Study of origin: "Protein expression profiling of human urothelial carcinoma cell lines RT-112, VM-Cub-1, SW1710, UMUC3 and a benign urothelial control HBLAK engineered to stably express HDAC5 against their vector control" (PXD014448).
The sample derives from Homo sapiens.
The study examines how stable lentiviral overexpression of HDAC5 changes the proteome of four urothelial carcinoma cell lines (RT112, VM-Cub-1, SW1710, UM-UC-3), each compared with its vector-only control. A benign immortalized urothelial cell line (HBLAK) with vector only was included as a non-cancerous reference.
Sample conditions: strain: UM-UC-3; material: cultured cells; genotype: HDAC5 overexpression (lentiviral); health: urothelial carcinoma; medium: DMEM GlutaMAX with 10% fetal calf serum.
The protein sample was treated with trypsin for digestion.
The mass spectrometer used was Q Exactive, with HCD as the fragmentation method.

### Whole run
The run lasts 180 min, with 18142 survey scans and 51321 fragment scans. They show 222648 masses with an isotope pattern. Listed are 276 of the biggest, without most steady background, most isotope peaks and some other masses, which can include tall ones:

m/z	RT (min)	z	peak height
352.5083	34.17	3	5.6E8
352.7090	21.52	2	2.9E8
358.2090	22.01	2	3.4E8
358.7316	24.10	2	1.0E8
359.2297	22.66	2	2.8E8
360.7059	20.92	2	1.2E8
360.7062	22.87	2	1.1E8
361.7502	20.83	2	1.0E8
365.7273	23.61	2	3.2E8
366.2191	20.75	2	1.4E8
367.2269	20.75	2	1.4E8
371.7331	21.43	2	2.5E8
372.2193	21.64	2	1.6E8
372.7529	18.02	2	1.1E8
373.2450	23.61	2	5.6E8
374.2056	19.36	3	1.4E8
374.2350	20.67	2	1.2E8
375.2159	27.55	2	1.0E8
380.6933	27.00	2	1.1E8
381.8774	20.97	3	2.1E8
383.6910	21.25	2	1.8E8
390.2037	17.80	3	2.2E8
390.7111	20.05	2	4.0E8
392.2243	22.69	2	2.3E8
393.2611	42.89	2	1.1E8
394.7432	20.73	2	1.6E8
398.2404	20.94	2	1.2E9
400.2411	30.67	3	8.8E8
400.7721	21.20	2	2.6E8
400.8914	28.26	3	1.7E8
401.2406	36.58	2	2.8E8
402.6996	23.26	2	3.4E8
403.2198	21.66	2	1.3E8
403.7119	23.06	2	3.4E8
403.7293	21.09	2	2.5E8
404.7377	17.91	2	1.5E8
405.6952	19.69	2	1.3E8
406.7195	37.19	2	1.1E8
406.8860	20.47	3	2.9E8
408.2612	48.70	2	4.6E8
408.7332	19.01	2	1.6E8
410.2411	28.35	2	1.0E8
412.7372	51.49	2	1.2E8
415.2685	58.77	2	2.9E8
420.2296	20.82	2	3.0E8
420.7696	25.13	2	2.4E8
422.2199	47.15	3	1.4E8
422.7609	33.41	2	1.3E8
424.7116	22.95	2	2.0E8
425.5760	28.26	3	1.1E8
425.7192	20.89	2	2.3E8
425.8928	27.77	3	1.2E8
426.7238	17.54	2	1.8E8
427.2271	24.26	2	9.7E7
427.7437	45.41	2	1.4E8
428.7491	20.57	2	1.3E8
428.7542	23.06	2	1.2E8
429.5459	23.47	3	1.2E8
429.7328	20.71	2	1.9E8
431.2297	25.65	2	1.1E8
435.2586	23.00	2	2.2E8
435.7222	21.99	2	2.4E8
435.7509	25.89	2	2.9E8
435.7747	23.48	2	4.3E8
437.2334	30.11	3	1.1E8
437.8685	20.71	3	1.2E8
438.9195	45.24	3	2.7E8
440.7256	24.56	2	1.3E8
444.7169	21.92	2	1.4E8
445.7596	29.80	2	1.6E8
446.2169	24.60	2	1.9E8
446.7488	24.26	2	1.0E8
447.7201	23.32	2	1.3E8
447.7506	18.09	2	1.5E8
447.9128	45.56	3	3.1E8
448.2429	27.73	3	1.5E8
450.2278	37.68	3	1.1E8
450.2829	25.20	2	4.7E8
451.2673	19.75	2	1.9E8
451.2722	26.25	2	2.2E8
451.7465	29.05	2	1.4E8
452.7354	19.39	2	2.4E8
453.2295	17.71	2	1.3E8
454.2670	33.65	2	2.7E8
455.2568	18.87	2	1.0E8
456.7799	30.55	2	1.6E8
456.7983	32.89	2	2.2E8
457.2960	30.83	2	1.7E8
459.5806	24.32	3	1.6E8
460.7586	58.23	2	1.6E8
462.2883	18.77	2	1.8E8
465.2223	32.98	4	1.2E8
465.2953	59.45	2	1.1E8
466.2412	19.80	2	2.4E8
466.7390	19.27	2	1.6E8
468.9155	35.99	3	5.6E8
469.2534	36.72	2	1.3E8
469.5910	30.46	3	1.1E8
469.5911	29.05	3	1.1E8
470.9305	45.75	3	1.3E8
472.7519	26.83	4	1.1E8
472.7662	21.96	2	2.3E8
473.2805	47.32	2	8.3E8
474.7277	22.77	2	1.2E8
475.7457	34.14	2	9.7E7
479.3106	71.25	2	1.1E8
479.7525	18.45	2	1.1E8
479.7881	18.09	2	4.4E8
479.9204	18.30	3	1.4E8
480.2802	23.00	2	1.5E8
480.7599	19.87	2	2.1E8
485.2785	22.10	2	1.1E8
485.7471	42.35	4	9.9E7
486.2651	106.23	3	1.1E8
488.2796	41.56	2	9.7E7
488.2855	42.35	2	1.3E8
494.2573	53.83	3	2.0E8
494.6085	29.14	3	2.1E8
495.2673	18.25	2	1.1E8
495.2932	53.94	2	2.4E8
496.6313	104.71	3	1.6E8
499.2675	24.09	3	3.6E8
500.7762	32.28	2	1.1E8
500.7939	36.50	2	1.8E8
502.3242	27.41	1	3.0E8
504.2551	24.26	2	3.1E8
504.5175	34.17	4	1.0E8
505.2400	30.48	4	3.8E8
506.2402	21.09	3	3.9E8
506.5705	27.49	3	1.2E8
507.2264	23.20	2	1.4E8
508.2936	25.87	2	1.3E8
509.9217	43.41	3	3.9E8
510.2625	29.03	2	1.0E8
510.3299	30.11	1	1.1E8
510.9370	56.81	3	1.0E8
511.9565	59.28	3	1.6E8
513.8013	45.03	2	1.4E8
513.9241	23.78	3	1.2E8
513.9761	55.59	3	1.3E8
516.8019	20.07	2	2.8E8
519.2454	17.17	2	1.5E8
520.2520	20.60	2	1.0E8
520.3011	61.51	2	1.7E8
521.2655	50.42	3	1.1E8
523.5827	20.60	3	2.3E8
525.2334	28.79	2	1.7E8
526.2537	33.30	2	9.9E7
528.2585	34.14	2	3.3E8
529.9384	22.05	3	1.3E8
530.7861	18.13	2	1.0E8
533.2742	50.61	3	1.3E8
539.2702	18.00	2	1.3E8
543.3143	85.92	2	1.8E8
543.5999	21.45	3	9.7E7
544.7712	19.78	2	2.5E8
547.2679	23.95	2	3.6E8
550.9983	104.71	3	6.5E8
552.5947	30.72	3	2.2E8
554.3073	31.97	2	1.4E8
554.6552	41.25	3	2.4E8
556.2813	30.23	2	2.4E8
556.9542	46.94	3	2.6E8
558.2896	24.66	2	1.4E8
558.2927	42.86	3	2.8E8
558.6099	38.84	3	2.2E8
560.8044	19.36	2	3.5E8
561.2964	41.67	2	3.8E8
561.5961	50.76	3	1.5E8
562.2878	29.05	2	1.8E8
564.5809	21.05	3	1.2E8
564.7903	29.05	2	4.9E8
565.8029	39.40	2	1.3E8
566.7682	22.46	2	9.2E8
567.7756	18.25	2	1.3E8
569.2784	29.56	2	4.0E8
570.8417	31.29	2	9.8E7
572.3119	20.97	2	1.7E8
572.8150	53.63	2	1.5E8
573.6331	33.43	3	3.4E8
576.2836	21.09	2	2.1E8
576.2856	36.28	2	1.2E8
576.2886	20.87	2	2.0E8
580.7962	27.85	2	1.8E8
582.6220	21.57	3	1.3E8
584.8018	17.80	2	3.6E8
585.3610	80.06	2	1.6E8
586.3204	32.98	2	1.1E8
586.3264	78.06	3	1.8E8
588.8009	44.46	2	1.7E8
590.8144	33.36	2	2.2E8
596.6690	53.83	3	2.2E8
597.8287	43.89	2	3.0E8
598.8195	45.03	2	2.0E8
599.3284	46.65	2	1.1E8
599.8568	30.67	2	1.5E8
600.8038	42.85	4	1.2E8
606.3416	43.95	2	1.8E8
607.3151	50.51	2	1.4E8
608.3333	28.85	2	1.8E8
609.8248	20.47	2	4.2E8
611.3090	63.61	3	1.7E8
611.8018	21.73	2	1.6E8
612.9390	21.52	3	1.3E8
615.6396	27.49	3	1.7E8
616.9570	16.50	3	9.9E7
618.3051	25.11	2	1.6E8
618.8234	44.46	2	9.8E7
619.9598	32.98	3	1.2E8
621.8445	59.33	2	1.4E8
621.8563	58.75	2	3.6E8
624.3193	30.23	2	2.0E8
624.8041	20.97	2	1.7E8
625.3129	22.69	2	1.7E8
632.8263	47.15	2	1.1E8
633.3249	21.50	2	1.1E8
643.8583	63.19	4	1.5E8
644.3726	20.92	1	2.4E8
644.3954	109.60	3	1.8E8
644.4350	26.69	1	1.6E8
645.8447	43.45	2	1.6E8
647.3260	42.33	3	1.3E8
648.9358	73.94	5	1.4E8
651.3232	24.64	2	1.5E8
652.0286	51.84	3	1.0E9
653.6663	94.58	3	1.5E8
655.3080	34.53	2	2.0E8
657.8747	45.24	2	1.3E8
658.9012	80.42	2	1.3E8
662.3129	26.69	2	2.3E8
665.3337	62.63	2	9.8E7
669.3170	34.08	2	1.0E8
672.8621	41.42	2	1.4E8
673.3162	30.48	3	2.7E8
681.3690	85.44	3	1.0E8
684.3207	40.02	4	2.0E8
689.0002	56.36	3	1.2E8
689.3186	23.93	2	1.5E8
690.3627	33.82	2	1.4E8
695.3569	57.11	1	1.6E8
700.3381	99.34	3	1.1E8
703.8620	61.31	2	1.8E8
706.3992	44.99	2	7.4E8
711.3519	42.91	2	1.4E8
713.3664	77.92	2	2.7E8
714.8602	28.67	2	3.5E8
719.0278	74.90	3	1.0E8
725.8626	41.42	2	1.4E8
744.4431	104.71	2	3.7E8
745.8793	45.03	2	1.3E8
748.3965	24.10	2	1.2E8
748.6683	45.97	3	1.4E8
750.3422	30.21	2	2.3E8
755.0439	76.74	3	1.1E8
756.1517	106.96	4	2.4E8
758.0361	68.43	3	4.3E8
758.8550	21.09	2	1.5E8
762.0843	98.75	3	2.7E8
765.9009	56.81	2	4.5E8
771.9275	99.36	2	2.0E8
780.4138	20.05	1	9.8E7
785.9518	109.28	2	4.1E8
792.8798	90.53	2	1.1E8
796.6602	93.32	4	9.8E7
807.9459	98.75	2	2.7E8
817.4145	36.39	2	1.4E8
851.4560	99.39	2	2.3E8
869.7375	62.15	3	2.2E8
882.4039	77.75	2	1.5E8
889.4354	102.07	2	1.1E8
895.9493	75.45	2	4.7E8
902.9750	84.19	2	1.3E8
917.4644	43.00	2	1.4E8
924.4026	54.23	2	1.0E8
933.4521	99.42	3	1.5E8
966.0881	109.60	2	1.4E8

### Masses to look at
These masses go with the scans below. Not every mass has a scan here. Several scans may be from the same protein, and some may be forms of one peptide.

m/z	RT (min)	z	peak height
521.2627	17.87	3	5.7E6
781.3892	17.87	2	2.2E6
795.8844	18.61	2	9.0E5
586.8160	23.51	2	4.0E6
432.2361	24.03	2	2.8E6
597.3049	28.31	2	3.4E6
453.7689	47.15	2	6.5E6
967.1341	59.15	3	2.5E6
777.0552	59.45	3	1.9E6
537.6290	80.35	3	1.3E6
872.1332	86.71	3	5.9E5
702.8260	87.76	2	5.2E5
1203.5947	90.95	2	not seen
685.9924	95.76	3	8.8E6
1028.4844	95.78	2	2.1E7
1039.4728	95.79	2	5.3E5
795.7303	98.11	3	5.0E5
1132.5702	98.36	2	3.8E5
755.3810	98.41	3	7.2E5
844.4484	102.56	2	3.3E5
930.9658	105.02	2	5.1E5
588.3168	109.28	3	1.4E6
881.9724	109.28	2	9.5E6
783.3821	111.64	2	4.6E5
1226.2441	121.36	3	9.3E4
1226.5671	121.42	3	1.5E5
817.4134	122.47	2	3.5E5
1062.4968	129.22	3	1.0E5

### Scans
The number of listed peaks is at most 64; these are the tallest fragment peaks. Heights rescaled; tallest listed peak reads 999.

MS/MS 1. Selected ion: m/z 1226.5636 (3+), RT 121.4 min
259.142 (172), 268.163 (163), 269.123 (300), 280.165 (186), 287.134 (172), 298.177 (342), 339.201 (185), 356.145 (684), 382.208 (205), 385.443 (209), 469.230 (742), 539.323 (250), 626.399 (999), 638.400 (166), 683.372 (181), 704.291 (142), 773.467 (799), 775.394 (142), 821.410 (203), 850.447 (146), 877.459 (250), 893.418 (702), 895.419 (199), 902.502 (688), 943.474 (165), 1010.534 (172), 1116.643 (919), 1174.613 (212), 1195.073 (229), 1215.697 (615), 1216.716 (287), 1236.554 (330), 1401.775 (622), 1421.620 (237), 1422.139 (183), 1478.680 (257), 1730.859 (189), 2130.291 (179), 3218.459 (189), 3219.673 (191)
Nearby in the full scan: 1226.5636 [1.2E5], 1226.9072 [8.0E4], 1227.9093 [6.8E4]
Putative peptide: HLFDQDEETC[Carbamidomethyl]WN[Deamidated]SDQGPSQWVTLEFPQLIR via the M+1 peak, probability 25%; HLFDQDEETC[Carbamidomethyl]WNSDQGPSQWVTLEFPQLIR via the M+2 peak, probability 20%; HLFDQDEETC[Carbamidomethyl]WNSDQ[Deamidated]GPSQWVTLEFPQLIR via the M+1 peak, probability 5%; HLFDQ[Deamidated]DEETC[Carbamidomethyl]WNSDQGPSQWVTLEFPQLIR via the M+1 peak, probability 5%; something else, probability 45%
The 1 Da shift has two readings: isotope or deamidation.
From: Nuclear receptor 2C2-associated protein (NR2C2AP, Q86WQ0), if the peptide is right
Marked peaks under the best match: 339.201 -> internal PQL; 626.399 -> y_5; 773.467 -> y_6; 877.459 -> y_15-NH3++; 902.502 -> y_7; 1116.643 -> y_9; 1215.697 -> y_10; 1401.775 -> y_11

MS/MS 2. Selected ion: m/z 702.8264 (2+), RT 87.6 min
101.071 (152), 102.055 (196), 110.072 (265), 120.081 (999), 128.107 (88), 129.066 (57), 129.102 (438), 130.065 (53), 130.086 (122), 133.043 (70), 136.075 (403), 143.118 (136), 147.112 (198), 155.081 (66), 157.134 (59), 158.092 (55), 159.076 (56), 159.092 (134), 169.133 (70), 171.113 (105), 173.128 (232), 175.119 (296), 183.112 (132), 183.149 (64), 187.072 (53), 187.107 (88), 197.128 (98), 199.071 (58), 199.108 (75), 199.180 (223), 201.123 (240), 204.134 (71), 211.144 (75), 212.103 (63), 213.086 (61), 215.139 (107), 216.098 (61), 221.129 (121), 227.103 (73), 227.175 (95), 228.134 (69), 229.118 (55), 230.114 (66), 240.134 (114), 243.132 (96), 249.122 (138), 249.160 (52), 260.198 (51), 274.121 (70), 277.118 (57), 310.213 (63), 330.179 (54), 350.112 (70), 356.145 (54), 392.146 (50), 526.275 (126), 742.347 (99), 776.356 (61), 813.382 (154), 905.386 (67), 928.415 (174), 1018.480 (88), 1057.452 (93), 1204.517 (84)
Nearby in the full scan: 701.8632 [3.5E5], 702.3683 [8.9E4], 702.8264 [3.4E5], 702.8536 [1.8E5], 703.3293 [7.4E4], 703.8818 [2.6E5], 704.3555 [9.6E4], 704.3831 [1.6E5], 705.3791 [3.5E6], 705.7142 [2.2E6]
Putative peptide: VTFEDATDFFGR, probability 99%
From: Nuclear receptor 2C2-associated protein (NR2C2AP, Q86WQ0)
Marked peaks: 102.055 -> Imm-E; 120.081 -> Imm-F; 158.092 -> y_1-NH3; 173.128 -> a_2; 175.119 -> y_1; 183.112 -> b_2-H2O; 201.123 -> b_2; 330.179 -> b_3-H2O; 392.146 -> internal FED; 526.275 -> y_4; 742.347 -> y_6; 813.382 -> y_7; 928.415 -> y_8; 1057.452 -> y_9; 1204.517 -> y_10

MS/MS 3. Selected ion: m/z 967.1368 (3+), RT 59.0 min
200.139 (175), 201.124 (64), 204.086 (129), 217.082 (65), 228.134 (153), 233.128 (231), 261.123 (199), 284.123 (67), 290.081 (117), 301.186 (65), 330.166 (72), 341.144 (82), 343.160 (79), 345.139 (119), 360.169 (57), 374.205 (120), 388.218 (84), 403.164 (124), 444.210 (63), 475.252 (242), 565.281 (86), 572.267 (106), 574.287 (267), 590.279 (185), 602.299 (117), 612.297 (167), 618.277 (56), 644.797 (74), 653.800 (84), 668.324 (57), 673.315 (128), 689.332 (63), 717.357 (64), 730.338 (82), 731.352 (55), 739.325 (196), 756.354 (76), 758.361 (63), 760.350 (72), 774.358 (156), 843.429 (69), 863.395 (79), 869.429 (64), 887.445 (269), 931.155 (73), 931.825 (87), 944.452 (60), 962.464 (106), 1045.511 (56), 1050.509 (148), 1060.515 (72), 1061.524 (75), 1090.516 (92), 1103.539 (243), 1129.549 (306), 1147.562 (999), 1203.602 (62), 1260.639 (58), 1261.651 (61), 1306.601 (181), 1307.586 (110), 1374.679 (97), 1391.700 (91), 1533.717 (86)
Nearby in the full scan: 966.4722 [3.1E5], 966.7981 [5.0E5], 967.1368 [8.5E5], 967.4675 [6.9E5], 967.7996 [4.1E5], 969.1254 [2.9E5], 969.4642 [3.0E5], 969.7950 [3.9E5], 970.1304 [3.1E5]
Putative peptide: unknown

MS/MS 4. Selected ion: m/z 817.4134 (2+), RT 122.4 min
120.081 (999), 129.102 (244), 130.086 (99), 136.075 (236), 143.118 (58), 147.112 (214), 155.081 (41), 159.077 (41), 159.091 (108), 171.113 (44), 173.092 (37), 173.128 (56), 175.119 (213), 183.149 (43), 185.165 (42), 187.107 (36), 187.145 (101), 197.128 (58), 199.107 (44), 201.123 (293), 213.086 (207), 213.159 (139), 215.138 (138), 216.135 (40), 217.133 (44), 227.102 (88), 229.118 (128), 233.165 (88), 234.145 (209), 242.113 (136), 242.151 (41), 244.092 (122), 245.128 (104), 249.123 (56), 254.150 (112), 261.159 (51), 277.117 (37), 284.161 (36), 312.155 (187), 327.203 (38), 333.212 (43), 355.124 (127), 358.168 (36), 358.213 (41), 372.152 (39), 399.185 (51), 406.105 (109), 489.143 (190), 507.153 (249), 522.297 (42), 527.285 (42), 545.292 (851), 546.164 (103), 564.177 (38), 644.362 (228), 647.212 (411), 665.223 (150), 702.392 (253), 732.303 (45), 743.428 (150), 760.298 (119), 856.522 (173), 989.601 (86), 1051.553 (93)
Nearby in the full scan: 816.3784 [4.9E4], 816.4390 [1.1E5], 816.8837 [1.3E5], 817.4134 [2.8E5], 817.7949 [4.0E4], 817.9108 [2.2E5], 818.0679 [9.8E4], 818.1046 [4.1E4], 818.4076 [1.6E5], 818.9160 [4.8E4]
Putative peptide: C[Pyro-carbamidomethyl]DFTGTLIVVPDVSK, probability 70%; something else, probability 30%
From: DNA replication licensing factor MCM6 (MCM6, Q14566), if the peptide is right
Marked peaks: 120.081 -> Imm-F; 129.102 -> y_1-H2O; 130.086 -> y_1-NH3; 147.112 -> y_1; 159.077 -> internal TG; 185.165 -> internal IV-CO; 187.107 -> internal VS; 187.145 -> internal TL-CO; 197.128 -> internal VP; 213.086 -> internal PD; 213.159 -> internal IV; 215.138 -> internal TL; 216.135 -> y_2-H2O; 234.145 -> y_2; 249.123 -> internal FT; 312.155 -> internal VPD; 333.212 -> y_3; 399.185 -> internal PDVS; 406.105 -> b_3; 489.143 -> b_4-H2O; 507.153 -> b_4; 527.285 -> y_5-H2O; 545.292 -> y_5; 546.164 -> b_5-H2O; 564.177 -> b_5; 644.362 -> y_6; 647.212 -> b_6-H2O; 665.223 -> b_6; 743.428 -> y_7; 760.298 -> b_7-H2O

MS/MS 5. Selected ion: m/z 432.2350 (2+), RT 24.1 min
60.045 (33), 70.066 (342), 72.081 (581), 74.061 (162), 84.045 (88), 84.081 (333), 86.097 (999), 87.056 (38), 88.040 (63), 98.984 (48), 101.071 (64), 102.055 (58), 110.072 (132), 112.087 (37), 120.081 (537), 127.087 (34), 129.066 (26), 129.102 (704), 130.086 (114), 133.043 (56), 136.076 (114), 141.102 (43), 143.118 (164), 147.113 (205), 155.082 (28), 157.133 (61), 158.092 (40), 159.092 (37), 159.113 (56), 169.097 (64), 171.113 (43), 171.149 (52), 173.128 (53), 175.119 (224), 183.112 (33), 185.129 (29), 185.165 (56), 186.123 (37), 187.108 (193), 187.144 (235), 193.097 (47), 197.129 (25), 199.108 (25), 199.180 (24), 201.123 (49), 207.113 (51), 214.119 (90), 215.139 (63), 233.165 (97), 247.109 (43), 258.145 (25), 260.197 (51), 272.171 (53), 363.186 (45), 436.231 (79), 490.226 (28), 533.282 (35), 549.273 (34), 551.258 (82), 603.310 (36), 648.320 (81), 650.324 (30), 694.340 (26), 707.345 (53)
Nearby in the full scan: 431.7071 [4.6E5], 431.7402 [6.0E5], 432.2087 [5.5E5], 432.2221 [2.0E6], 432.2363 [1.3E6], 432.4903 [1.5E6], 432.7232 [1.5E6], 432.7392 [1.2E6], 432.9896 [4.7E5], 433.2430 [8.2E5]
Putative peptide: FLLNNDK, probability 90%
From: AP-1 complex subunit gamma-1 (AP1G1, O43747)
Marked peaks: 84.081 -> Imm-K-NH3; 86.097 -> Imm-L/I; 87.056 -> Imm-N; 88.040 -> Imm-D; 120.081 -> Imm-F; 129.102 -> y_1-H2O; 130.086 -> y_1-NH3; 147.113 -> y_1; 233.165 -> a_2; 490.226 -> y_4; 603.310 -> y_5

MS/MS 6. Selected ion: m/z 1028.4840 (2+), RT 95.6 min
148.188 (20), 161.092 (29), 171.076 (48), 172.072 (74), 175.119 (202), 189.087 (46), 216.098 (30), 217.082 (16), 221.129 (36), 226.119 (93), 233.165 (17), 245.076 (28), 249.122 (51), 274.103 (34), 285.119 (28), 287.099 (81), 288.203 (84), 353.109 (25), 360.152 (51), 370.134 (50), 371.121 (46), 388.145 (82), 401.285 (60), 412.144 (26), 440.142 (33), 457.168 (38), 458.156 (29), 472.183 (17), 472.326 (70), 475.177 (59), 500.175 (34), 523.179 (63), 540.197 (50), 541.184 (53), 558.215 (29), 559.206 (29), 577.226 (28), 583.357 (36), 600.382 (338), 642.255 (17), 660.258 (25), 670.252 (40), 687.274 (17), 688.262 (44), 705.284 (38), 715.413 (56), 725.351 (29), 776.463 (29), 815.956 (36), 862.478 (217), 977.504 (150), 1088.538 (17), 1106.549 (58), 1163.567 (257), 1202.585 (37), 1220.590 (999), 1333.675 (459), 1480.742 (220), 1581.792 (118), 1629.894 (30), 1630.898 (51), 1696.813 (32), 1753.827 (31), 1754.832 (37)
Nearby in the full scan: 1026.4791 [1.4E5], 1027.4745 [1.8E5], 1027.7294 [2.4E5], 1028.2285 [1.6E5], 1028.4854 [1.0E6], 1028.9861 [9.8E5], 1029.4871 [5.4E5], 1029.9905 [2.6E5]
Putative peptide: STNGDTFLGGEDFDQALLR, probability 99%
From: Stress-70 protein, mitochondrial (HSPA9, P38646)
Marked peaks: 161.092 -> a_2; 171.076 -> b_2-H2O; 172.072 -> internal NG; 175.119 -> y_1; 189.087 -> b_2; 216.098 -> internal TN; 217.082 -> internal DT; 221.129 -> internal TF-CO; 245.076 -> internal ED; 249.122 -> internal TF; 274.103 -> internal GDT; 285.119 -> b_3-H2O; 287.099 -> internal NGD; 288.203 -> y_2; 360.152 -> b_4; 388.145 -> internal TNGD; 401.285 -> y_3; 457.168 -> b_5-H2O; 458.156 -> b_5-NH3; 472.326 -> y_4; 475.177 -> b_5; 558.215 -> b_6-H2O; 583.357 -> y_5-NH3; 600.382 -> y_5; 705.284 -> b_7-H2O; 715.413 -> y_6; 862.478 -> y_7; 977.504 -> y_8; 1088.538 -> y_9-H2O; 1106.549 -> y_9; 1163.567 -> y_10; 1202.585 -> y_11-H2O; 1220.590 -> y_11; 1333.675 -> y_12; 1480.742 -> y_13; 1581.792 -> y_14; 1696.813 -> y_15; 1753.827 -> y_16; 1754.832 -> y_16 isotope

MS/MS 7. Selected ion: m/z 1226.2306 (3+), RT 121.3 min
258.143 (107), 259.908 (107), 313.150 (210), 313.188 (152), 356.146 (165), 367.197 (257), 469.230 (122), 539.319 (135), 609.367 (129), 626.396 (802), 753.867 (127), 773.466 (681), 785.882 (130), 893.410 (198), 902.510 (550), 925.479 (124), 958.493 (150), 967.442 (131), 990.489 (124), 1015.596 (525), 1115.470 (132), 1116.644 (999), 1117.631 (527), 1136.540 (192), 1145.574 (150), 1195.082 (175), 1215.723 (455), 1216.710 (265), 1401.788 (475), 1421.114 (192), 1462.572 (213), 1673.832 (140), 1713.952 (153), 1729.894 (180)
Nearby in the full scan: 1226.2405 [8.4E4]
Putative peptide: HLFDQDEETC[Carbamidomethyl]WNSDQGPSQWVTLEFPQLIR via the M+1 peak, probability 55%; HLFDQDEETC[Carbamidomethyl]WN[Deamidated]SDQGPSQWVTLEFPQLIR, probability 25%; HLFDQDEETC[Carbamidomethyl]WNSDQ[Deamidated]GPSQWVTLEFPQLIR, probability 5%; something else, probability 15%
The 1 Da shift has two readings: isotope or deamidation.
From: Nuclear receptor 2C2-associated protein (NR2C2AP, Q86WQ0)
Marked peaks under the best match: 313.150 -> internal PSQ; 609.367 -> y_5-NH3; 626.396 -> y_5; 773.466 -> y_6; 902.510 -> y_7; 1015.596 -> y_8; 1115.470 -> b_9; 1116.644 -> y_9; 1215.723 -> y_10; 1401.788 -> y_11; 1713.952 -> y_14

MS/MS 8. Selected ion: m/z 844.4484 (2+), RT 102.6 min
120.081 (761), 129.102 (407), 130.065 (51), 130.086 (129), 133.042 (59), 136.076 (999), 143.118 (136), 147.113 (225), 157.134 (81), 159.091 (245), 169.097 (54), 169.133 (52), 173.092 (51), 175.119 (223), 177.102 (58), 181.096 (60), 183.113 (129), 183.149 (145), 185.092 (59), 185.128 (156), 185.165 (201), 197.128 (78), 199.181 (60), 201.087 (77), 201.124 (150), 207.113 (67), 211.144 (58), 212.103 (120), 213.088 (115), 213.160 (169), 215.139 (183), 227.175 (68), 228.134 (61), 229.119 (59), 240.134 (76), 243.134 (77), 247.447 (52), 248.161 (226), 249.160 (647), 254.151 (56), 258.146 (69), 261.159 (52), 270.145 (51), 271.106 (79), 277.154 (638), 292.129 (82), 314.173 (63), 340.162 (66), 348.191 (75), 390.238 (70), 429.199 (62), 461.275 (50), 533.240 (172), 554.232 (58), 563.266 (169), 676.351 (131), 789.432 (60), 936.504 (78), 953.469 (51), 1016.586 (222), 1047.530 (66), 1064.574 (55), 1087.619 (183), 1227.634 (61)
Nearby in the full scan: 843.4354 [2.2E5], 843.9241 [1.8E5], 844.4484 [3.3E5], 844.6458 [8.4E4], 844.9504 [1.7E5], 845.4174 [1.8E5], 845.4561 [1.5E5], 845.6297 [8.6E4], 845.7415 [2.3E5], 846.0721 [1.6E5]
Putative peptide: LYIAYQFLLAEDTK, probability 99%
From: Structural maintenance of chromosomes protein 2 (SMC2, O95347)
Marked peaks: 120.081 -> Imm-F; 129.102 -> y_1-H2O; 130.086 -> y_1-NH3; 136.076 -> Imm-Y; 147.113 -> y_1; 157.134 -> internal IA-CO; 173.092 -> internal AE-CO; 185.128 -> internal IA; 199.181 -> internal LL-CO; 201.087 -> internal AE; 227.175 -> internal LL; 248.161 -> y_2; 249.160 -> a_2; 261.159 -> internal FL; 277.154 -> b_2; 292.129 -> internal YQ; 314.173 -> internal LAE; 348.191 -> internal YIA; 390.238 -> b_3; 429.199 -> internal LAED; 461.275 -> b_4; 563.266 -> y_5; 676.351 -> y_6; 789.432 -> y_7; 936.504 -> y_8; 1047.530 -> y_9-NH3; 1227.634 -> y_10

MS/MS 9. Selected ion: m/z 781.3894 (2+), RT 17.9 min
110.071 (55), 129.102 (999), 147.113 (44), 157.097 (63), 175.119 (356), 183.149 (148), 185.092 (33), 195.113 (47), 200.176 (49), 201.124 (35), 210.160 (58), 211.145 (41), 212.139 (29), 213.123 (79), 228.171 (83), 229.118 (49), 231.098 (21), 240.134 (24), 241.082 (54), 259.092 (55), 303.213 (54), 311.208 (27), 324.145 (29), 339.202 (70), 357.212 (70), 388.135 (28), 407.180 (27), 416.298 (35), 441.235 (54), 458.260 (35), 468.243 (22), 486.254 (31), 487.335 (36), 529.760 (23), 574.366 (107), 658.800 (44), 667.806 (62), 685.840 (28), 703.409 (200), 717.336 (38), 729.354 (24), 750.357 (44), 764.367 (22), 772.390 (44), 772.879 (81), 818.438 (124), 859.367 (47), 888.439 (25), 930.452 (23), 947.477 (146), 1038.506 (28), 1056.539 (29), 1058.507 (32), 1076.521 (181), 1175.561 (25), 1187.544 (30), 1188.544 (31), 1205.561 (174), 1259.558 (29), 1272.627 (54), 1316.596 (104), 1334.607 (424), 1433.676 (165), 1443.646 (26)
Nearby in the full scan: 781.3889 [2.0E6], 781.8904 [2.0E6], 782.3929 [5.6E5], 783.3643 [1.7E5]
Putative peptide: KVEEEEDESALKR, probability 99%
From: DNA replication licensing factor MCM6 (MCM6, Q14566)
Marked peaks: 175.119 -> y_1; 200.176 -> a_2; 201.124 -> internal VE-CO; 210.160 -> b_2-H2O; 211.145 -> b_2-NH3; 228.171 -> b_2; 229.118 -> internal VE; 231.098 -> internal EE-CO; 241.082 -> internal EE-H2O; 259.092 -> internal EE; 303.213 -> y_2; 339.202 -> b_3-H2O; 357.212 -> b_3; 388.135 -> internal EEE; 416.298 -> y_3; 458.260 -> a_4; 468.243 -> b_4-H2O; 486.254 -> b_4; 487.335 -> y_4; 529.760 -> y_9-H2O++; 574.366 -> y_5; 658.800 -> y_11-H2O++; 667.806 -> y_11++; 703.409 -> y_6; 717.336 -> y_12++; 772.390 -> precursor-H2O++; 772.879 -> precursor-NH3++; 818.438 -> y_7; 859.367 -> b_7; 930.452 -> y_8-NH3; 947.477 -> y_8; 1058.507 -> y_9-H2O; 1076.521 -> y_9; 1187.544 -> y_10-H2O; 1188.544 -> y_10-NH3; 1205.561 -> y_10; 1259.558 -> b_11; 1316.596 -> y_11-H2O; 1334.607 -> y_11; 1433.676 -> y_12

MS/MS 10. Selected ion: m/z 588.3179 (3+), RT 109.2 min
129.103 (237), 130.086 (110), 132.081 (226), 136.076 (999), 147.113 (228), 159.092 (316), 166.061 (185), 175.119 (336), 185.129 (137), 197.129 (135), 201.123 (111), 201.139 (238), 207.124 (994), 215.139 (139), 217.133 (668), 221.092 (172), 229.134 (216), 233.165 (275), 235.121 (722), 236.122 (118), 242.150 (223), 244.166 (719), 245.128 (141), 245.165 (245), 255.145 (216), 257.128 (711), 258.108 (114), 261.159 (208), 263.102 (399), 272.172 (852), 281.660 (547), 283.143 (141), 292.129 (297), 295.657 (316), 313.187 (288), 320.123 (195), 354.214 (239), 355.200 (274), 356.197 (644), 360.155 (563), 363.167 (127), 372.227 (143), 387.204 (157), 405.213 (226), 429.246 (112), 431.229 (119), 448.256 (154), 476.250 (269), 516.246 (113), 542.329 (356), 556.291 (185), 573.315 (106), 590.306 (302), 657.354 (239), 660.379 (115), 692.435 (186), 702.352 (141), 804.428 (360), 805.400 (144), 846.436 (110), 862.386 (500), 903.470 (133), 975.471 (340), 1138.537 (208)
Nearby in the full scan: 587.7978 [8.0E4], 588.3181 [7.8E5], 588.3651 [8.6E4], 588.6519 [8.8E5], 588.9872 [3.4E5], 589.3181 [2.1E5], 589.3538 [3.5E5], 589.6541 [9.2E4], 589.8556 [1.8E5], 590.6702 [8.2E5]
Putative peptide: YGALALQEIFDGIQPK, probability 99%
From: Exportin-2 (CSE1L, P55060)
Marked peaks: 129.103 -> y_1-H2O; 130.086 -> y_1-NH3; 136.076 -> Imm-Y; 147.113 -> y_1; 221.092 -> b_2; 242.150 -> internal GAL; 244.166 -> y_2; 292.129 -> b_3; 313.187 -> internal ALQ; 320.123 -> internal FDG; 354.214 -> y_3-H2O; 355.200 -> y_3-NH3; 372.227 -> y_3; 387.204 -> b_4-H2O; 405.213 -> b_4; 448.256 -> a_5; 476.250 -> b_5; 542.329 -> y_5; 657.354 -> y_6; 804.428 -> y_7; 846.436 -> b_8

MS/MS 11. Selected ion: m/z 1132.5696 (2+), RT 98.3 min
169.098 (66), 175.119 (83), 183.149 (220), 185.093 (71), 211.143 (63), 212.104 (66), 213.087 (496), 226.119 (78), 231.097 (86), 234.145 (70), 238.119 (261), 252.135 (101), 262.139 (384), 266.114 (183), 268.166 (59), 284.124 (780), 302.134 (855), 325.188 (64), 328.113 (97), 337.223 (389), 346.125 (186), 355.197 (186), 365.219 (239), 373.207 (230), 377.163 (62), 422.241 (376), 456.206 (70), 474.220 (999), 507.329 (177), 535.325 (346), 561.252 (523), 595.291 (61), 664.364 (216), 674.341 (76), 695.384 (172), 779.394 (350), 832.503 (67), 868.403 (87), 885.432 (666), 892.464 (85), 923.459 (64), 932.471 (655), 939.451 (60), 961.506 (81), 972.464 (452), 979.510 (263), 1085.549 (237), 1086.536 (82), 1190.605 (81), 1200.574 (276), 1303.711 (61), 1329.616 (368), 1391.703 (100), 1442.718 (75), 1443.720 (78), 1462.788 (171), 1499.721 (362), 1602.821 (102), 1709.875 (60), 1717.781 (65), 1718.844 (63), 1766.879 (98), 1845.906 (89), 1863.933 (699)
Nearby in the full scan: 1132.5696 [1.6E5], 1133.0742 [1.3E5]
Putative peptide: ETAVPGPLGIEDISPNLSPDDK, probability 99%
From: TP53-binding protein 1 (TP53BP1, Q12888)
Marked peaks: 183.149 -> internal PL-CO; 185.093 -> internal SP; 211.143 -> internal PL; 212.104 -> internal PN; 213.087 -> b_2-H2O; 231.097 -> b_2; 252.135 -> internal PGP; 262.139 -> y_2; 268.166 -> internal AVP; 284.124 -> b_3-H2O; 302.134 -> b_3; 325.188 -> internal PNL; 328.113 -> internal PDD; 365.219 -> internal PGPL; 377.163 -> y_3; 422.241 -> internal PGPLG; 456.206 -> y_4-H2O; 474.220 -> y_4; 535.325 -> internal PGPLGI; 561.252 -> y_5; 674.341 -> y_6; 868.403 -> y_8-NH3; 885.432 -> y_8; 923.459 -> y_18-H2O++; 932.471 -> y_18++; 972.464 -> y_9; 1085.549 -> y_10; 1200.574 -> y_11; 1329.616 -> y_12; 1499.721 -> y_14; 1766.879 -> y_17; 1863.933 -> y_18

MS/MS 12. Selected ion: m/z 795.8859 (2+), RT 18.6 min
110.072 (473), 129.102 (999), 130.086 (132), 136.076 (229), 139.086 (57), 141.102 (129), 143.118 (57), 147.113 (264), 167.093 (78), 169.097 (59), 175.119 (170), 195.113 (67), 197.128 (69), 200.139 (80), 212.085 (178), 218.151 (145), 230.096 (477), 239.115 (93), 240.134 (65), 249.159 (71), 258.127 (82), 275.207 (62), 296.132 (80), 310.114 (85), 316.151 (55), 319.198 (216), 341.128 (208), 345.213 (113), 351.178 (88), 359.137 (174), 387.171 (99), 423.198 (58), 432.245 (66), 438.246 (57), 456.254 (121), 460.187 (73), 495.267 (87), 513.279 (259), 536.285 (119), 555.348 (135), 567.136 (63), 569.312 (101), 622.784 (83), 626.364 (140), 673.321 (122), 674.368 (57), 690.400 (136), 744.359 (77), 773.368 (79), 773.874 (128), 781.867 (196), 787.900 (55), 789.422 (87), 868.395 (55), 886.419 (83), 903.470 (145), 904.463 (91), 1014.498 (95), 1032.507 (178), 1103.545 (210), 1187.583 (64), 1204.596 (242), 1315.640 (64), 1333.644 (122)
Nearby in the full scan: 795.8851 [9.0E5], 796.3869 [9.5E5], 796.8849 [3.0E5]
Putative peptide: no confident match

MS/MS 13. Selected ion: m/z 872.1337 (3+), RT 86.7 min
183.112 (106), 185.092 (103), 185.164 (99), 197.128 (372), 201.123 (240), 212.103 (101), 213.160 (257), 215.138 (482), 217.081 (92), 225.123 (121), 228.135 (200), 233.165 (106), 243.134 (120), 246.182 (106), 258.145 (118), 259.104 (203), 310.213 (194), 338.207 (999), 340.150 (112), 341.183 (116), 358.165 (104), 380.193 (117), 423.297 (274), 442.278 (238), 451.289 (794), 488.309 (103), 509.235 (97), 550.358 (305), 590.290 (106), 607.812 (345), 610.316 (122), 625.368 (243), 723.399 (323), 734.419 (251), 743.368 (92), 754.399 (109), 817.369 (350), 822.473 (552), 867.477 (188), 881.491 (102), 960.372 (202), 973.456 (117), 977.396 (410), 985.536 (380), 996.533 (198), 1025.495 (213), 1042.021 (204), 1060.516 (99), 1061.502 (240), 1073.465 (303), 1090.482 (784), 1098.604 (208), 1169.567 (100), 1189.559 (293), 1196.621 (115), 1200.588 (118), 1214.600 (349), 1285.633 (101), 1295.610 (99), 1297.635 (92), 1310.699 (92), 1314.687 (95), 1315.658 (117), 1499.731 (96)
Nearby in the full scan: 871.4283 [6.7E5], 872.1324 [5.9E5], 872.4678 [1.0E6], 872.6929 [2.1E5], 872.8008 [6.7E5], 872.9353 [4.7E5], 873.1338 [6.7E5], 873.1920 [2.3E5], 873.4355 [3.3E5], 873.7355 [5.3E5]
Putative peptide: [Carbamidomethyl]-AVLMENIVYLTNSLELEHIEVK, probability 35%; something else, probability 65%
From: Leucine--tRNA ligase, cytoplasmic (LARS1, Q9P2J5), if the peptide is right
Marked peaks: 228.135 -> b_2; 246.182 -> y_2; 488.309 -> y_4; 625.368 -> y_5; 996.533 -> y_8; 1310.699 -> y_11

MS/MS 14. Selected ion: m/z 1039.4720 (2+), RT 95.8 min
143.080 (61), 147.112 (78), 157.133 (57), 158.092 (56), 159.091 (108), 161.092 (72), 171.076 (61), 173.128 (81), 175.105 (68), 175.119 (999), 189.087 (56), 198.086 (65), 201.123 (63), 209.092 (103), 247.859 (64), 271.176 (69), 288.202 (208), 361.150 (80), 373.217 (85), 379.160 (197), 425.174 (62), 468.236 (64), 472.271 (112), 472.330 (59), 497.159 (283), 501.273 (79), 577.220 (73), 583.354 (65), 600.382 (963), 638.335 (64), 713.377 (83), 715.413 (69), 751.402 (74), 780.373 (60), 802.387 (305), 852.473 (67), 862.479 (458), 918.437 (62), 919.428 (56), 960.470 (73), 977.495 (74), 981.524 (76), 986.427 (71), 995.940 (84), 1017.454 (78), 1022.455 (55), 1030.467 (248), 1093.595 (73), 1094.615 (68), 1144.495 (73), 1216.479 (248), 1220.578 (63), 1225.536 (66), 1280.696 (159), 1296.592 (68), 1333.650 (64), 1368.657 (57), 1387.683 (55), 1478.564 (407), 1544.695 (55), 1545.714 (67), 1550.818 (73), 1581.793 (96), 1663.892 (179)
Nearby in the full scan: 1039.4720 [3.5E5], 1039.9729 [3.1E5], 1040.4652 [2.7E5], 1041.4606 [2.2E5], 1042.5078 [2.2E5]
Relative to scan 6, the neutral mass is about 21.98 Da heavier. Recurring here: that scan's y_4, y_5, y_6, y_7, y_8, y_11, y_12 and y_14. Shifted by that mass: scan 6's b_5 to 497.159.
Putative peptide: STNGDTFLGGEDFDQALLR + a sodium ion in place of a proton (+21.982 Da) (site open), probability 90%
From: Stress-70 protein, mitochondrial (HSPA9, P38646)
Marked peaks: 158.092 -> y_1-NH3; 161.092 -> a_2; 171.076 -> b_2-H2O; 175.119 -> y_1; 189.087 -> b_2; 271.176 -> y_2-NH3; 288.202 -> y_2; 472.330 -> y_4; 497.159 -> b_5; 583.354 -> y_5-NH3; 600.382 -> y_5; 715.413 -> y_6; 862.479 -> y_7; 960.470 -> y_8-NH3; 977.495 -> y_8; 995.940 -> y_18++; 1030.467 -> precursor-H2O++; 1216.479 -> b_12; 1220.578 -> y_11; 1333.650 -> y_12; 1478.564 -> b_14; 1581.793 -> y_14

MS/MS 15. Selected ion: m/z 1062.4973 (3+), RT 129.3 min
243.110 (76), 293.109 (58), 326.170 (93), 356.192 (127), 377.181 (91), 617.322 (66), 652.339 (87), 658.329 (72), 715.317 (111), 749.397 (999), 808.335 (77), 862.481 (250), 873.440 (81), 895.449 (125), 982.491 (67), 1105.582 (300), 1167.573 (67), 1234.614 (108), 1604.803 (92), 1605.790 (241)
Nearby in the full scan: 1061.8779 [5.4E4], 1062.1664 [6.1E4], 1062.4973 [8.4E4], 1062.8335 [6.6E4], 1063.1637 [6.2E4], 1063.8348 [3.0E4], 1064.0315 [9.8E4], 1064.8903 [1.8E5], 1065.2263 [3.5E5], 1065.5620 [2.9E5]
Putative peptide: NSSGWWFC[Carbamidomethyl]QVLSGAPSWEGWIPSNYLR via the M+1 peak, probability 55%; something else, probability 45%
From: SH3 and PX domain-containing protein 2B (SH3PXD2B, A1X283), if the peptide is right
Marked peaks: 652.339 -> y_5; 749.397 -> y_6; 862.481 -> y_7; 1105.582 -> y_9; 1234.614 -> y_10; 1604.803 -> y_13

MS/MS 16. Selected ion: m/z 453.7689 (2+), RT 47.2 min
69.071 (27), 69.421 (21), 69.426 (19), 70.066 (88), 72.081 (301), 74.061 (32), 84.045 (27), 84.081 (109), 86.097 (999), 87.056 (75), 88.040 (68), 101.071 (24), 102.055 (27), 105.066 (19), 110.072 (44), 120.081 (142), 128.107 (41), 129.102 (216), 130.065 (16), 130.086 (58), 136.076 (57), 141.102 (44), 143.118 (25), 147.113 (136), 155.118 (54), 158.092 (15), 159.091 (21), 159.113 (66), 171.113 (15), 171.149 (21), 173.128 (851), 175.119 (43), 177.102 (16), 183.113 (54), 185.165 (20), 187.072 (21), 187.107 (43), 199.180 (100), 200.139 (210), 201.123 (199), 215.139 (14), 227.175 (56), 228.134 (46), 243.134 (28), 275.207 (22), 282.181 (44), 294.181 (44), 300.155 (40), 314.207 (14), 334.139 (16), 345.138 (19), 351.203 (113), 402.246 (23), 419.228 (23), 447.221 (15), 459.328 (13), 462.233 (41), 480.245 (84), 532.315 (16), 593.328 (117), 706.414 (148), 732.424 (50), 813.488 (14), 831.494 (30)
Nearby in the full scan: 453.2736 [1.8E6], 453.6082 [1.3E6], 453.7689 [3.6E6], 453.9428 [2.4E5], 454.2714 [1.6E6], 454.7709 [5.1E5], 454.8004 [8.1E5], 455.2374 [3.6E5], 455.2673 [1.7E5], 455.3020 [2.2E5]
Putative peptide: SIILEGFK, probability 99%
From: Structural maintenance of chromosomes protein 2 (SMC2, O95347)
Marked peaks: 84.045 -> Imm-E-H2O; 84.081 -> Imm-K-NH3; 86.097 -> Imm-L/I; 102.055 -> Imm-E; 120.081 -> Imm-F; 129.102 -> y_1-H2O; 130.086 -> y_1-NH3; 147.113 -> y_1; 173.128 -> a_2; 183.113 -> b_2-H2O; 187.072 -> internal EG; 199.180 -> internal II-CO; 201.123 -> b_2; 215.139 -> internal LE-CO; 227.175 -> internal II; 243.134 -> internal LE; 294.181 -> y_2; 300.155 -> internal LEG; 314.207 -> b_3; 334.139 -> internal EGF; 351.203 -> y_3; 447.221 -> internal LEGF; 462.233 -> y_4-H2O; 480.245 -> y_4; 593.328 -> y_5; 706.414 -> y_6

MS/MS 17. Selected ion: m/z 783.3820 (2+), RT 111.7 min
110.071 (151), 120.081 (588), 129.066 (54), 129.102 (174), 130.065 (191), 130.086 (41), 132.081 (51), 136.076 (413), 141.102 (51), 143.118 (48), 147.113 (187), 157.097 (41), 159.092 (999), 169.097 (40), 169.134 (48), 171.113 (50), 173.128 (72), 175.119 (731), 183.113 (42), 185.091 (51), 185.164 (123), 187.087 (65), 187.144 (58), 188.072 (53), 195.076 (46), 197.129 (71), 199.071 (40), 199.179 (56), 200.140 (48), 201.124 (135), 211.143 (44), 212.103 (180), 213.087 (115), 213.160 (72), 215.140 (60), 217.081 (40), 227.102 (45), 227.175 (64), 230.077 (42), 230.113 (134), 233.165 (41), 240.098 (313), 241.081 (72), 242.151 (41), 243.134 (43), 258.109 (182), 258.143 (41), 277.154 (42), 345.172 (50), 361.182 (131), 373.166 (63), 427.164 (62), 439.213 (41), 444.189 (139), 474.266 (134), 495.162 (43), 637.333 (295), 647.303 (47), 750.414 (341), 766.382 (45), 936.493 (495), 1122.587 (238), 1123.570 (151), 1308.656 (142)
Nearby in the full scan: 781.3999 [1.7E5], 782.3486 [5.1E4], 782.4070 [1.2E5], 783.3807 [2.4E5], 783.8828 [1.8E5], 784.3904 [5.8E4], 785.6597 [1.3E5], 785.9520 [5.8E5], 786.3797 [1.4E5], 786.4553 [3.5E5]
Putative peptide: QEWWWLYIADR, probability 99%
From: Translocation protein SEC63 homolog (SEC63, Q9UGP8)
Marked peaks: 136.076 -> Imm-Y; 159.092 -> Imm-W; 175.119 -> y_1; 230.113 -> a_2; 240.098 -> b_2-H2O; 241.081 -> b_2-NH3; 258.109 -> b_2; 277.154 -> internal LY; 345.172 -> internal WW-CO; 361.182 -> y_3; 373.166 -> internal WW; 427.164 -> b_3-NH3; 444.189 -> b_3; 474.266 -> y_4; 637.333 -> y_5; 750.414 -> y_6; 936.493 -> y_7; 1122.587 -> y_8; 1308.656 -> y_9

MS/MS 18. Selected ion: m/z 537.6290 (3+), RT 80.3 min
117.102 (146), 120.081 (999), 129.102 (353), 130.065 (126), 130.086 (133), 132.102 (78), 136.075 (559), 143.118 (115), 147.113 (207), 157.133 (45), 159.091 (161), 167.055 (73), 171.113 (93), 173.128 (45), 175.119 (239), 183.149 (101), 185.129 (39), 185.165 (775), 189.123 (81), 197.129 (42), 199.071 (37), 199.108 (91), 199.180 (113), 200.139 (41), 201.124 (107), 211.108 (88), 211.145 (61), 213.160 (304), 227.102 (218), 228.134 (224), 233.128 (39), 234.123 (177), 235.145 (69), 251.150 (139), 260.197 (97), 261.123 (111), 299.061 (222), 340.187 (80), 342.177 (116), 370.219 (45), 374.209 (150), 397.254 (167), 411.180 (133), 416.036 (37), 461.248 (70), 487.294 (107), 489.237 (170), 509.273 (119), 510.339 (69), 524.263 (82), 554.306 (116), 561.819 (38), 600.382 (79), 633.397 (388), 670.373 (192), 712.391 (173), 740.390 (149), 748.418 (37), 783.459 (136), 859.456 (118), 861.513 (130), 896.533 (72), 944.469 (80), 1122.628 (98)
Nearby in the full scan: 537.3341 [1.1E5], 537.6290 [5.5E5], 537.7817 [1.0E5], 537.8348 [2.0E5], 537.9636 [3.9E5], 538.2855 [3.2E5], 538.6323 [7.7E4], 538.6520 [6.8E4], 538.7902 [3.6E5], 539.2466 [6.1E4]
Putative peptide: VQNFPEILC[Carbamidomethyl]IHLK, probability 99%
From: Ubiquitin carboxyl-terminal hydrolase 33 (USP33, Q8TEY7)
Marked peaks: 120.081 -> Imm-F; 129.102 -> y_1-H2O; 130.086 -> y_1-NH3; 147.113 -> y_1; 200.139 -> a_2; 211.108 -> b_2-NH3; 228.134 -> b_2; 260.197 -> y_2; 340.187 -> internal PEI; 342.177 -> b_3; 397.254 -> y_3; 411.180 -> internal C[Carbamidomethyl]IH; 461.248 -> a_4; 489.237 -> b_4; 510.339 -> y_4; 524.263 -> internal LC[Carbamidomethyl]IH; 561.819 -> y_9++; 670.373 -> y_5; 783.459 -> y_6; 896.533 -> y_7; 1122.628 -> y_9

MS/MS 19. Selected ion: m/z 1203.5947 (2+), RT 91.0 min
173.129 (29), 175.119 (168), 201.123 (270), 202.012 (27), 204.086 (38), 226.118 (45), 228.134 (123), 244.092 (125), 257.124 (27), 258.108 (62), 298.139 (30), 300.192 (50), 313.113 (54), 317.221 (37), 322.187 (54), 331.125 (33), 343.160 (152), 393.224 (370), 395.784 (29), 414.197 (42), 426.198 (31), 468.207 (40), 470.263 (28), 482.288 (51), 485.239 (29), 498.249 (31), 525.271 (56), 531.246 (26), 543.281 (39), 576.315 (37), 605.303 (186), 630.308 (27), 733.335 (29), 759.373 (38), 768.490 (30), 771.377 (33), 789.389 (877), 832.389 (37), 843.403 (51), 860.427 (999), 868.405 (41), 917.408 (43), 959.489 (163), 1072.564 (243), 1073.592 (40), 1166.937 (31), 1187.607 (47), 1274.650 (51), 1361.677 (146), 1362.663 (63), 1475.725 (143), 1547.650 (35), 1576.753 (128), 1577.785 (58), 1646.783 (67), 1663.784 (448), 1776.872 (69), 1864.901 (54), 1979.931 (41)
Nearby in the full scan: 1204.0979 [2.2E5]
Putative peptide: SLVQDSLSTNSSDLVAPSPDAFR, probability 99%
From: TP53-binding protein 1 (TP53BP1, Q12888)
Marked peaks: 173.129 -> a_2; 175.119 -> y_1; 201.123 -> b_2; 228.134 -> internal VQ; 244.092 -> internal QD; 300.192 -> b_3; 313.113 -> internal QDS-H2O; 322.187 -> y_2; 331.125 -> internal QDS; 343.160 -> internal VQD; 393.224 -> y_3; 468.207 -> internal PSPDA; 525.271 -> b_5-H2O; 543.281 -> b_5; 605.303 -> y_5; 630.308 -> b_6; 771.377 -> y_7-H2O; 789.389 -> y_7; 832.389 -> y_16++; 843.403 -> y_8-NH3; 860.427 -> y_8; 959.489 -> y_9; 1072.564 -> y_10; 1187.607 -> y_11; 1274.650 -> y_12; 1361.677 -> y_13; 1475.725 -> y_14; 1576.753 -> y_15; 1646.783 -> y_16-NH3; 1663.784 -> y_16; 1776.872 -> y_17

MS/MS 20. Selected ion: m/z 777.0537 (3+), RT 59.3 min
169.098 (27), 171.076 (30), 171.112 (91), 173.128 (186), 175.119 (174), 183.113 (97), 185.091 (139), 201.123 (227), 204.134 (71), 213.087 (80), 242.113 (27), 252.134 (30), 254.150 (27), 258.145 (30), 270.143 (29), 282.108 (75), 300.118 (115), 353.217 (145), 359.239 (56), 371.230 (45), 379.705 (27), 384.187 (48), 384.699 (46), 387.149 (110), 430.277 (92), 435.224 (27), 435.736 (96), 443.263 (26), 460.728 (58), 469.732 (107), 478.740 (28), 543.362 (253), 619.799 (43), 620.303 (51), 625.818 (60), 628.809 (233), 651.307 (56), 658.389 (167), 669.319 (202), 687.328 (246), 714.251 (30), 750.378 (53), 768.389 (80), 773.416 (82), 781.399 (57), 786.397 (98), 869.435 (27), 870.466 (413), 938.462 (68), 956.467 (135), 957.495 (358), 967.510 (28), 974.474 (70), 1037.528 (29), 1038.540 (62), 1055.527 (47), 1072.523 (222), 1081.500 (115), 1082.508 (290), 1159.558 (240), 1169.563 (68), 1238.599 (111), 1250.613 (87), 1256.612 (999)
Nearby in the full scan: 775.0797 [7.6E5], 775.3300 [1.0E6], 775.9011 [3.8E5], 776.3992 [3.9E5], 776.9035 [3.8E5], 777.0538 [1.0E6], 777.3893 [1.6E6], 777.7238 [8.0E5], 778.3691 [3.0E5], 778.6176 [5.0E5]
Putative peptide: EDKGTGVVTSVPSDSPDDIAALR, probability 99%
From: Leucine--tRNA ligase, cytoplasmic (LARS1, Q9P2J5)
Marked peaks: 173.128 -> internal VT-CO; 175.119 -> y_1; 183.113 -> internal VT-H2O; 185.091 -> internal PS; 201.123 -> internal VT; 213.087 -> internal PD; 258.145 -> internal TGV; 282.108 -> internal PSD-H2O; 300.118 -> internal PSD; 359.239 -> y_3; 384.699 -> b_8-H2O++; 387.149 -> internal PSDS; 430.277 -> y_4; 435.224 -> b_9-H2O++; 435.736 -> y_8++; 478.740 -> b_10-H2O++; 543.362 -> y_5; 619.799 -> y_12-H2O++; 620.303 -> y_12-H2O++ isotope; 628.809 -> y_12++; 658.389 -> y_6; 669.319 -> b_7-H2O; 687.328 -> b_7; 768.389 -> b_8-H2O; 773.416 -> y_7; 786.397 -> b_8; 869.435 -> b_9-H2O; 870.466 -> y_8; 956.467 -> b_10-H2O; 957.495 -> y_9; 974.474 -> b_10; 1055.527 -> b_11-H2O; 1072.523 -> y_10; 1159.558 -> y_11; 1238.599 -> y_12-H2O; 1256.612 -> y_12

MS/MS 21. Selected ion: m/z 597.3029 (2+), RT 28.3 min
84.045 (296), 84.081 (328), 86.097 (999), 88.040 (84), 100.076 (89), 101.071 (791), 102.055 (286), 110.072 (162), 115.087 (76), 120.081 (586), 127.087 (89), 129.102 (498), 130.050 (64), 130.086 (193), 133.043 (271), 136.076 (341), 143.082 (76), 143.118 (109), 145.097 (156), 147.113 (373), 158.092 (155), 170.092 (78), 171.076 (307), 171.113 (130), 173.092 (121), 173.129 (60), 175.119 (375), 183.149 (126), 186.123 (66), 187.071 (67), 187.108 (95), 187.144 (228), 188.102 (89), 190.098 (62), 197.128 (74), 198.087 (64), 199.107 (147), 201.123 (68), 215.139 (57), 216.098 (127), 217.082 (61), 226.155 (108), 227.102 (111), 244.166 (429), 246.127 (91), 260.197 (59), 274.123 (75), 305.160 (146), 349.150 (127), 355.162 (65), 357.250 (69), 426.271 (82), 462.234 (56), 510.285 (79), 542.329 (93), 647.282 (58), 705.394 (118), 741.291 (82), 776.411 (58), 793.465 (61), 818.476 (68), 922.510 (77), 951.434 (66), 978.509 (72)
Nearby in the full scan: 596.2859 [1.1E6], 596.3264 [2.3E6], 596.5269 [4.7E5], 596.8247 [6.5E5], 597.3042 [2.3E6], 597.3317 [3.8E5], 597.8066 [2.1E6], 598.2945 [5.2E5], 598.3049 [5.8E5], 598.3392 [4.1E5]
Putative peptide: [Carbamidomethyl]-ASC[Carbamidomethyl]LYGQLPK, probability 70%; something else, probability 30%
From: Glutathione S-transferase P (GSTP1, P09211), if the peptide is right
Marked peaks: 84.045 -> Imm-Q-NH3; 84.081 -> Imm-K-NH3; 86.097 -> Imm-L/I; 101.071 -> a_1; 129.102 -> y_1-H2O; 130.086 -> y_1-NH3; 133.043 -> Imm-C(cam); 136.076 -> Imm-Y; 147.113 -> y_1; 188.102 -> a_2; 198.087 -> b_2-H2O; 216.098 -> b_2; 226.155 -> y_2-H2O; 244.166 -> y_2; 349.150 -> internal YGQ; 357.250 -> y_3; 462.234 -> internal LYGQ; 542.329 -> y_5; 705.394 -> y_6; 818.476 -> y_7; 978.509 -> y_8

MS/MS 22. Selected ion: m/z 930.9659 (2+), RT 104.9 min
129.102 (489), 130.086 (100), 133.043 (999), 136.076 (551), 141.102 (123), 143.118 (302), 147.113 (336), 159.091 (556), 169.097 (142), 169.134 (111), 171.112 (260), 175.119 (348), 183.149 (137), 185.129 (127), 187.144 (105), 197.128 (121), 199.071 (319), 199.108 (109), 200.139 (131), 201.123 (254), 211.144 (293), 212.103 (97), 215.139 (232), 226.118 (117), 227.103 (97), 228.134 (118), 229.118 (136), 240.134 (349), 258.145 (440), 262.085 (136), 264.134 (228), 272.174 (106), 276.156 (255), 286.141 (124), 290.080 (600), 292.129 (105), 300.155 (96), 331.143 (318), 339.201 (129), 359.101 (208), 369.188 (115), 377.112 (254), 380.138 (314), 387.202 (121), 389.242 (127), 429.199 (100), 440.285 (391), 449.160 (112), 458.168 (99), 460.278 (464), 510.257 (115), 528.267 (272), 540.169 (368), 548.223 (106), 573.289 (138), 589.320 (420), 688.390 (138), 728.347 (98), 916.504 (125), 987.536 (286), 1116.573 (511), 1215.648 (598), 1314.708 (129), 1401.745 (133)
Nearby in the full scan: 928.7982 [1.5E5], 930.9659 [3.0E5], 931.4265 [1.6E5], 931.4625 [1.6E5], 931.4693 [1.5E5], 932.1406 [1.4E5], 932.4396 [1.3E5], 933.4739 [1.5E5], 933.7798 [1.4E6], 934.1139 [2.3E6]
Putative peptide: GLC[Carbamidomethyl]ESVVEADLVEALEK, probability 99%
From: Heterogeneous nuclear ribonucleoprotein L-like (HNRNPLL, Q8WVV9)
Marked peaks: 129.102 -> y_1-H2O; 130.086 -> y_1-NH3; 133.043 -> Imm-C(cam); 143.118 -> a_2; 147.113 -> y_1; 171.112 -> b_2; 258.145 -> y_2-H2O; 276.156 -> y_2; 300.155 -> internal VEA; 331.143 -> b_3; 359.101 -> internal C[Carbamidomethyl]ES-H2O; 377.112 -> internal C[Carbamidomethyl]ES; 389.242 -> y_3; 429.199 -> internal EADL; 460.278 -> y_4; 589.320 -> y_5; 688.390 -> y_6; 916.504 -> y_8; 987.536 -> y_9; 1116.573 -> y_10; 1215.648 -> y_11; 1314.708 -> y_12; 1401.745 -> y_13

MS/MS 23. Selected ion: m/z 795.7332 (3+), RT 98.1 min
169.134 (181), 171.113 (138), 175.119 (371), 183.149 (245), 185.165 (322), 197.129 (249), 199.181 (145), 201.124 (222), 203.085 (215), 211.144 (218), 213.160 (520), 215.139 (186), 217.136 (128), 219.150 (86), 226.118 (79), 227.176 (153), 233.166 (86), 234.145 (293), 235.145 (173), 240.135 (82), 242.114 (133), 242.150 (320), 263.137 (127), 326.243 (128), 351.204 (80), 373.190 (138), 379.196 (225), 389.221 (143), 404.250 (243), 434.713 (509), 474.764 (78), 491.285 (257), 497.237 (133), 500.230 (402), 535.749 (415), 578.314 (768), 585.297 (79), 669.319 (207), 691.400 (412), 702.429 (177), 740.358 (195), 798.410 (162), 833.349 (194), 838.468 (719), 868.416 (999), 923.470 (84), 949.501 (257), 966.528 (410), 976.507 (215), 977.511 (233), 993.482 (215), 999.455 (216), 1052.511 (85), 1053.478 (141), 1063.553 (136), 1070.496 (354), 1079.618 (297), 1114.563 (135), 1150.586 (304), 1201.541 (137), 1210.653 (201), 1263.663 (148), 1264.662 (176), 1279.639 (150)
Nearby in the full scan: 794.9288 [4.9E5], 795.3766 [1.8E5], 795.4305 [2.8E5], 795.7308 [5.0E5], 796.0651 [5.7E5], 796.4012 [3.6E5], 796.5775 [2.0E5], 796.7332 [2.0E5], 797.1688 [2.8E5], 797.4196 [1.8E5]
Putative peptide: no peptide assigned

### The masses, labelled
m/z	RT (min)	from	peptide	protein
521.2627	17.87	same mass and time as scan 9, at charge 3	KVEEEEDESALKR	MCM6
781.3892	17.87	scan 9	KVEEEEDESALKR	MCM6
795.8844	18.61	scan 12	unknown	-
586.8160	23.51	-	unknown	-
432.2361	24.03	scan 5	FLLNNDK	AP1G1
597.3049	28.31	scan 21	[Carbamidomethyl]-ASC[Carbamidomethyl]LYGQLPK (uncertain)	GSTP1, if the peptide is right
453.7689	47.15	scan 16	SIILEGFK	SMC2
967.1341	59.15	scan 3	unknown	-
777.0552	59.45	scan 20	EDKGTGVVTSVPSDSPDDIAALR	LARS1
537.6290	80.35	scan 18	VQNFPEILC[Carbamidomethyl]IHLK	USP33
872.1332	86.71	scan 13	[Carbamidomethyl]-AVLMENIVYLTNSLELEHIEVK (only a guess)	LARS1, if the peptide is right
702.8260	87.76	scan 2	VTFEDATDFFGR	NR2C2AP
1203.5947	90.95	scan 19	SLVQDSLSTNSSDLVAPSPDAFR	TP53BP1
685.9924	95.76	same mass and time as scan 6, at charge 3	STNGDTFLGGEDFDQALLR	HSPA9
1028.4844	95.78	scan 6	STNGDTFLGGEDFDQALLR	HSPA9
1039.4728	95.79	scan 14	STNGDTFLGGEDFDQALLR plus a sodium ion in place of a proton (+21.982 Da), site not determined	HSPA9
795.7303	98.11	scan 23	unknown	-
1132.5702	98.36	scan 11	ETAVPGPLGIEDISPNLSPDDK	TP53BP1
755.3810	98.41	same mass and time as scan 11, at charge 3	ETAVPGPLGIEDISPNLSPDDK	TP53BP1
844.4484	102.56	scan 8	LYIAYQFLLAEDTK	SMC2
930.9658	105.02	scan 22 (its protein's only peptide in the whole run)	GLC[Carbamidomethyl]ESVVEADLVEALEK	HNRNPLL (rests on one peptide)
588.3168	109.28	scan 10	YGALALQEIFDGIQPK	CSE1L
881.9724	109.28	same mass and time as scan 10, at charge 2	YGALALQEIFDGIQPK	CSE1L
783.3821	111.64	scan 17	QEWWWLYIADR	SEC63
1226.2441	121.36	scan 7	HLFDQDEETC[Carbamidomethyl]WNSDQGPSQWVTLEFPQLIR via the M+1 peak (uncertain)	NR2C2AP
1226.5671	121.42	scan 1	HLFDQDEETC[Carbamidomethyl]WN[Deamidated]SDQGPSQWVTLEFPQLIR via the M+1 peak (only a guess)	NR2C2AP, if the peptide is right
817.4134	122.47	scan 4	C[Pyro-carbamidomethyl]DFTGTLIVVPDVSK (uncertain)	MCM6, if the peptide is right
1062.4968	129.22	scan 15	NSSGWWFC[Carbamidomethyl]QVLSGAPSWEGWIPSNYLR via the M+1 peak (uncertain)	SH3PXD2B, if the peptide is right

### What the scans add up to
- Scans 2 and 7: 2 peptides of Nuclear receptor 2C2-associated protein (NR2C2AP, Q86WQ0). These scans cover residues 29-58 and 115-126 of its 139 residues. Scan 1 may belong here too.
- Scans 8 and 16: 2 peptides of Structural maintenance of chromosomes protein 2 (SMC2, O95347). These scans cover residues 5-12 and 233-246 of its 1197 residues.
- Scans 11 and 19: 2 peptides of TP53-binding protein 1 (TP53BP1, Q12888). These scans cover residues 349-371 and 1413-1434 of its 1972 residues.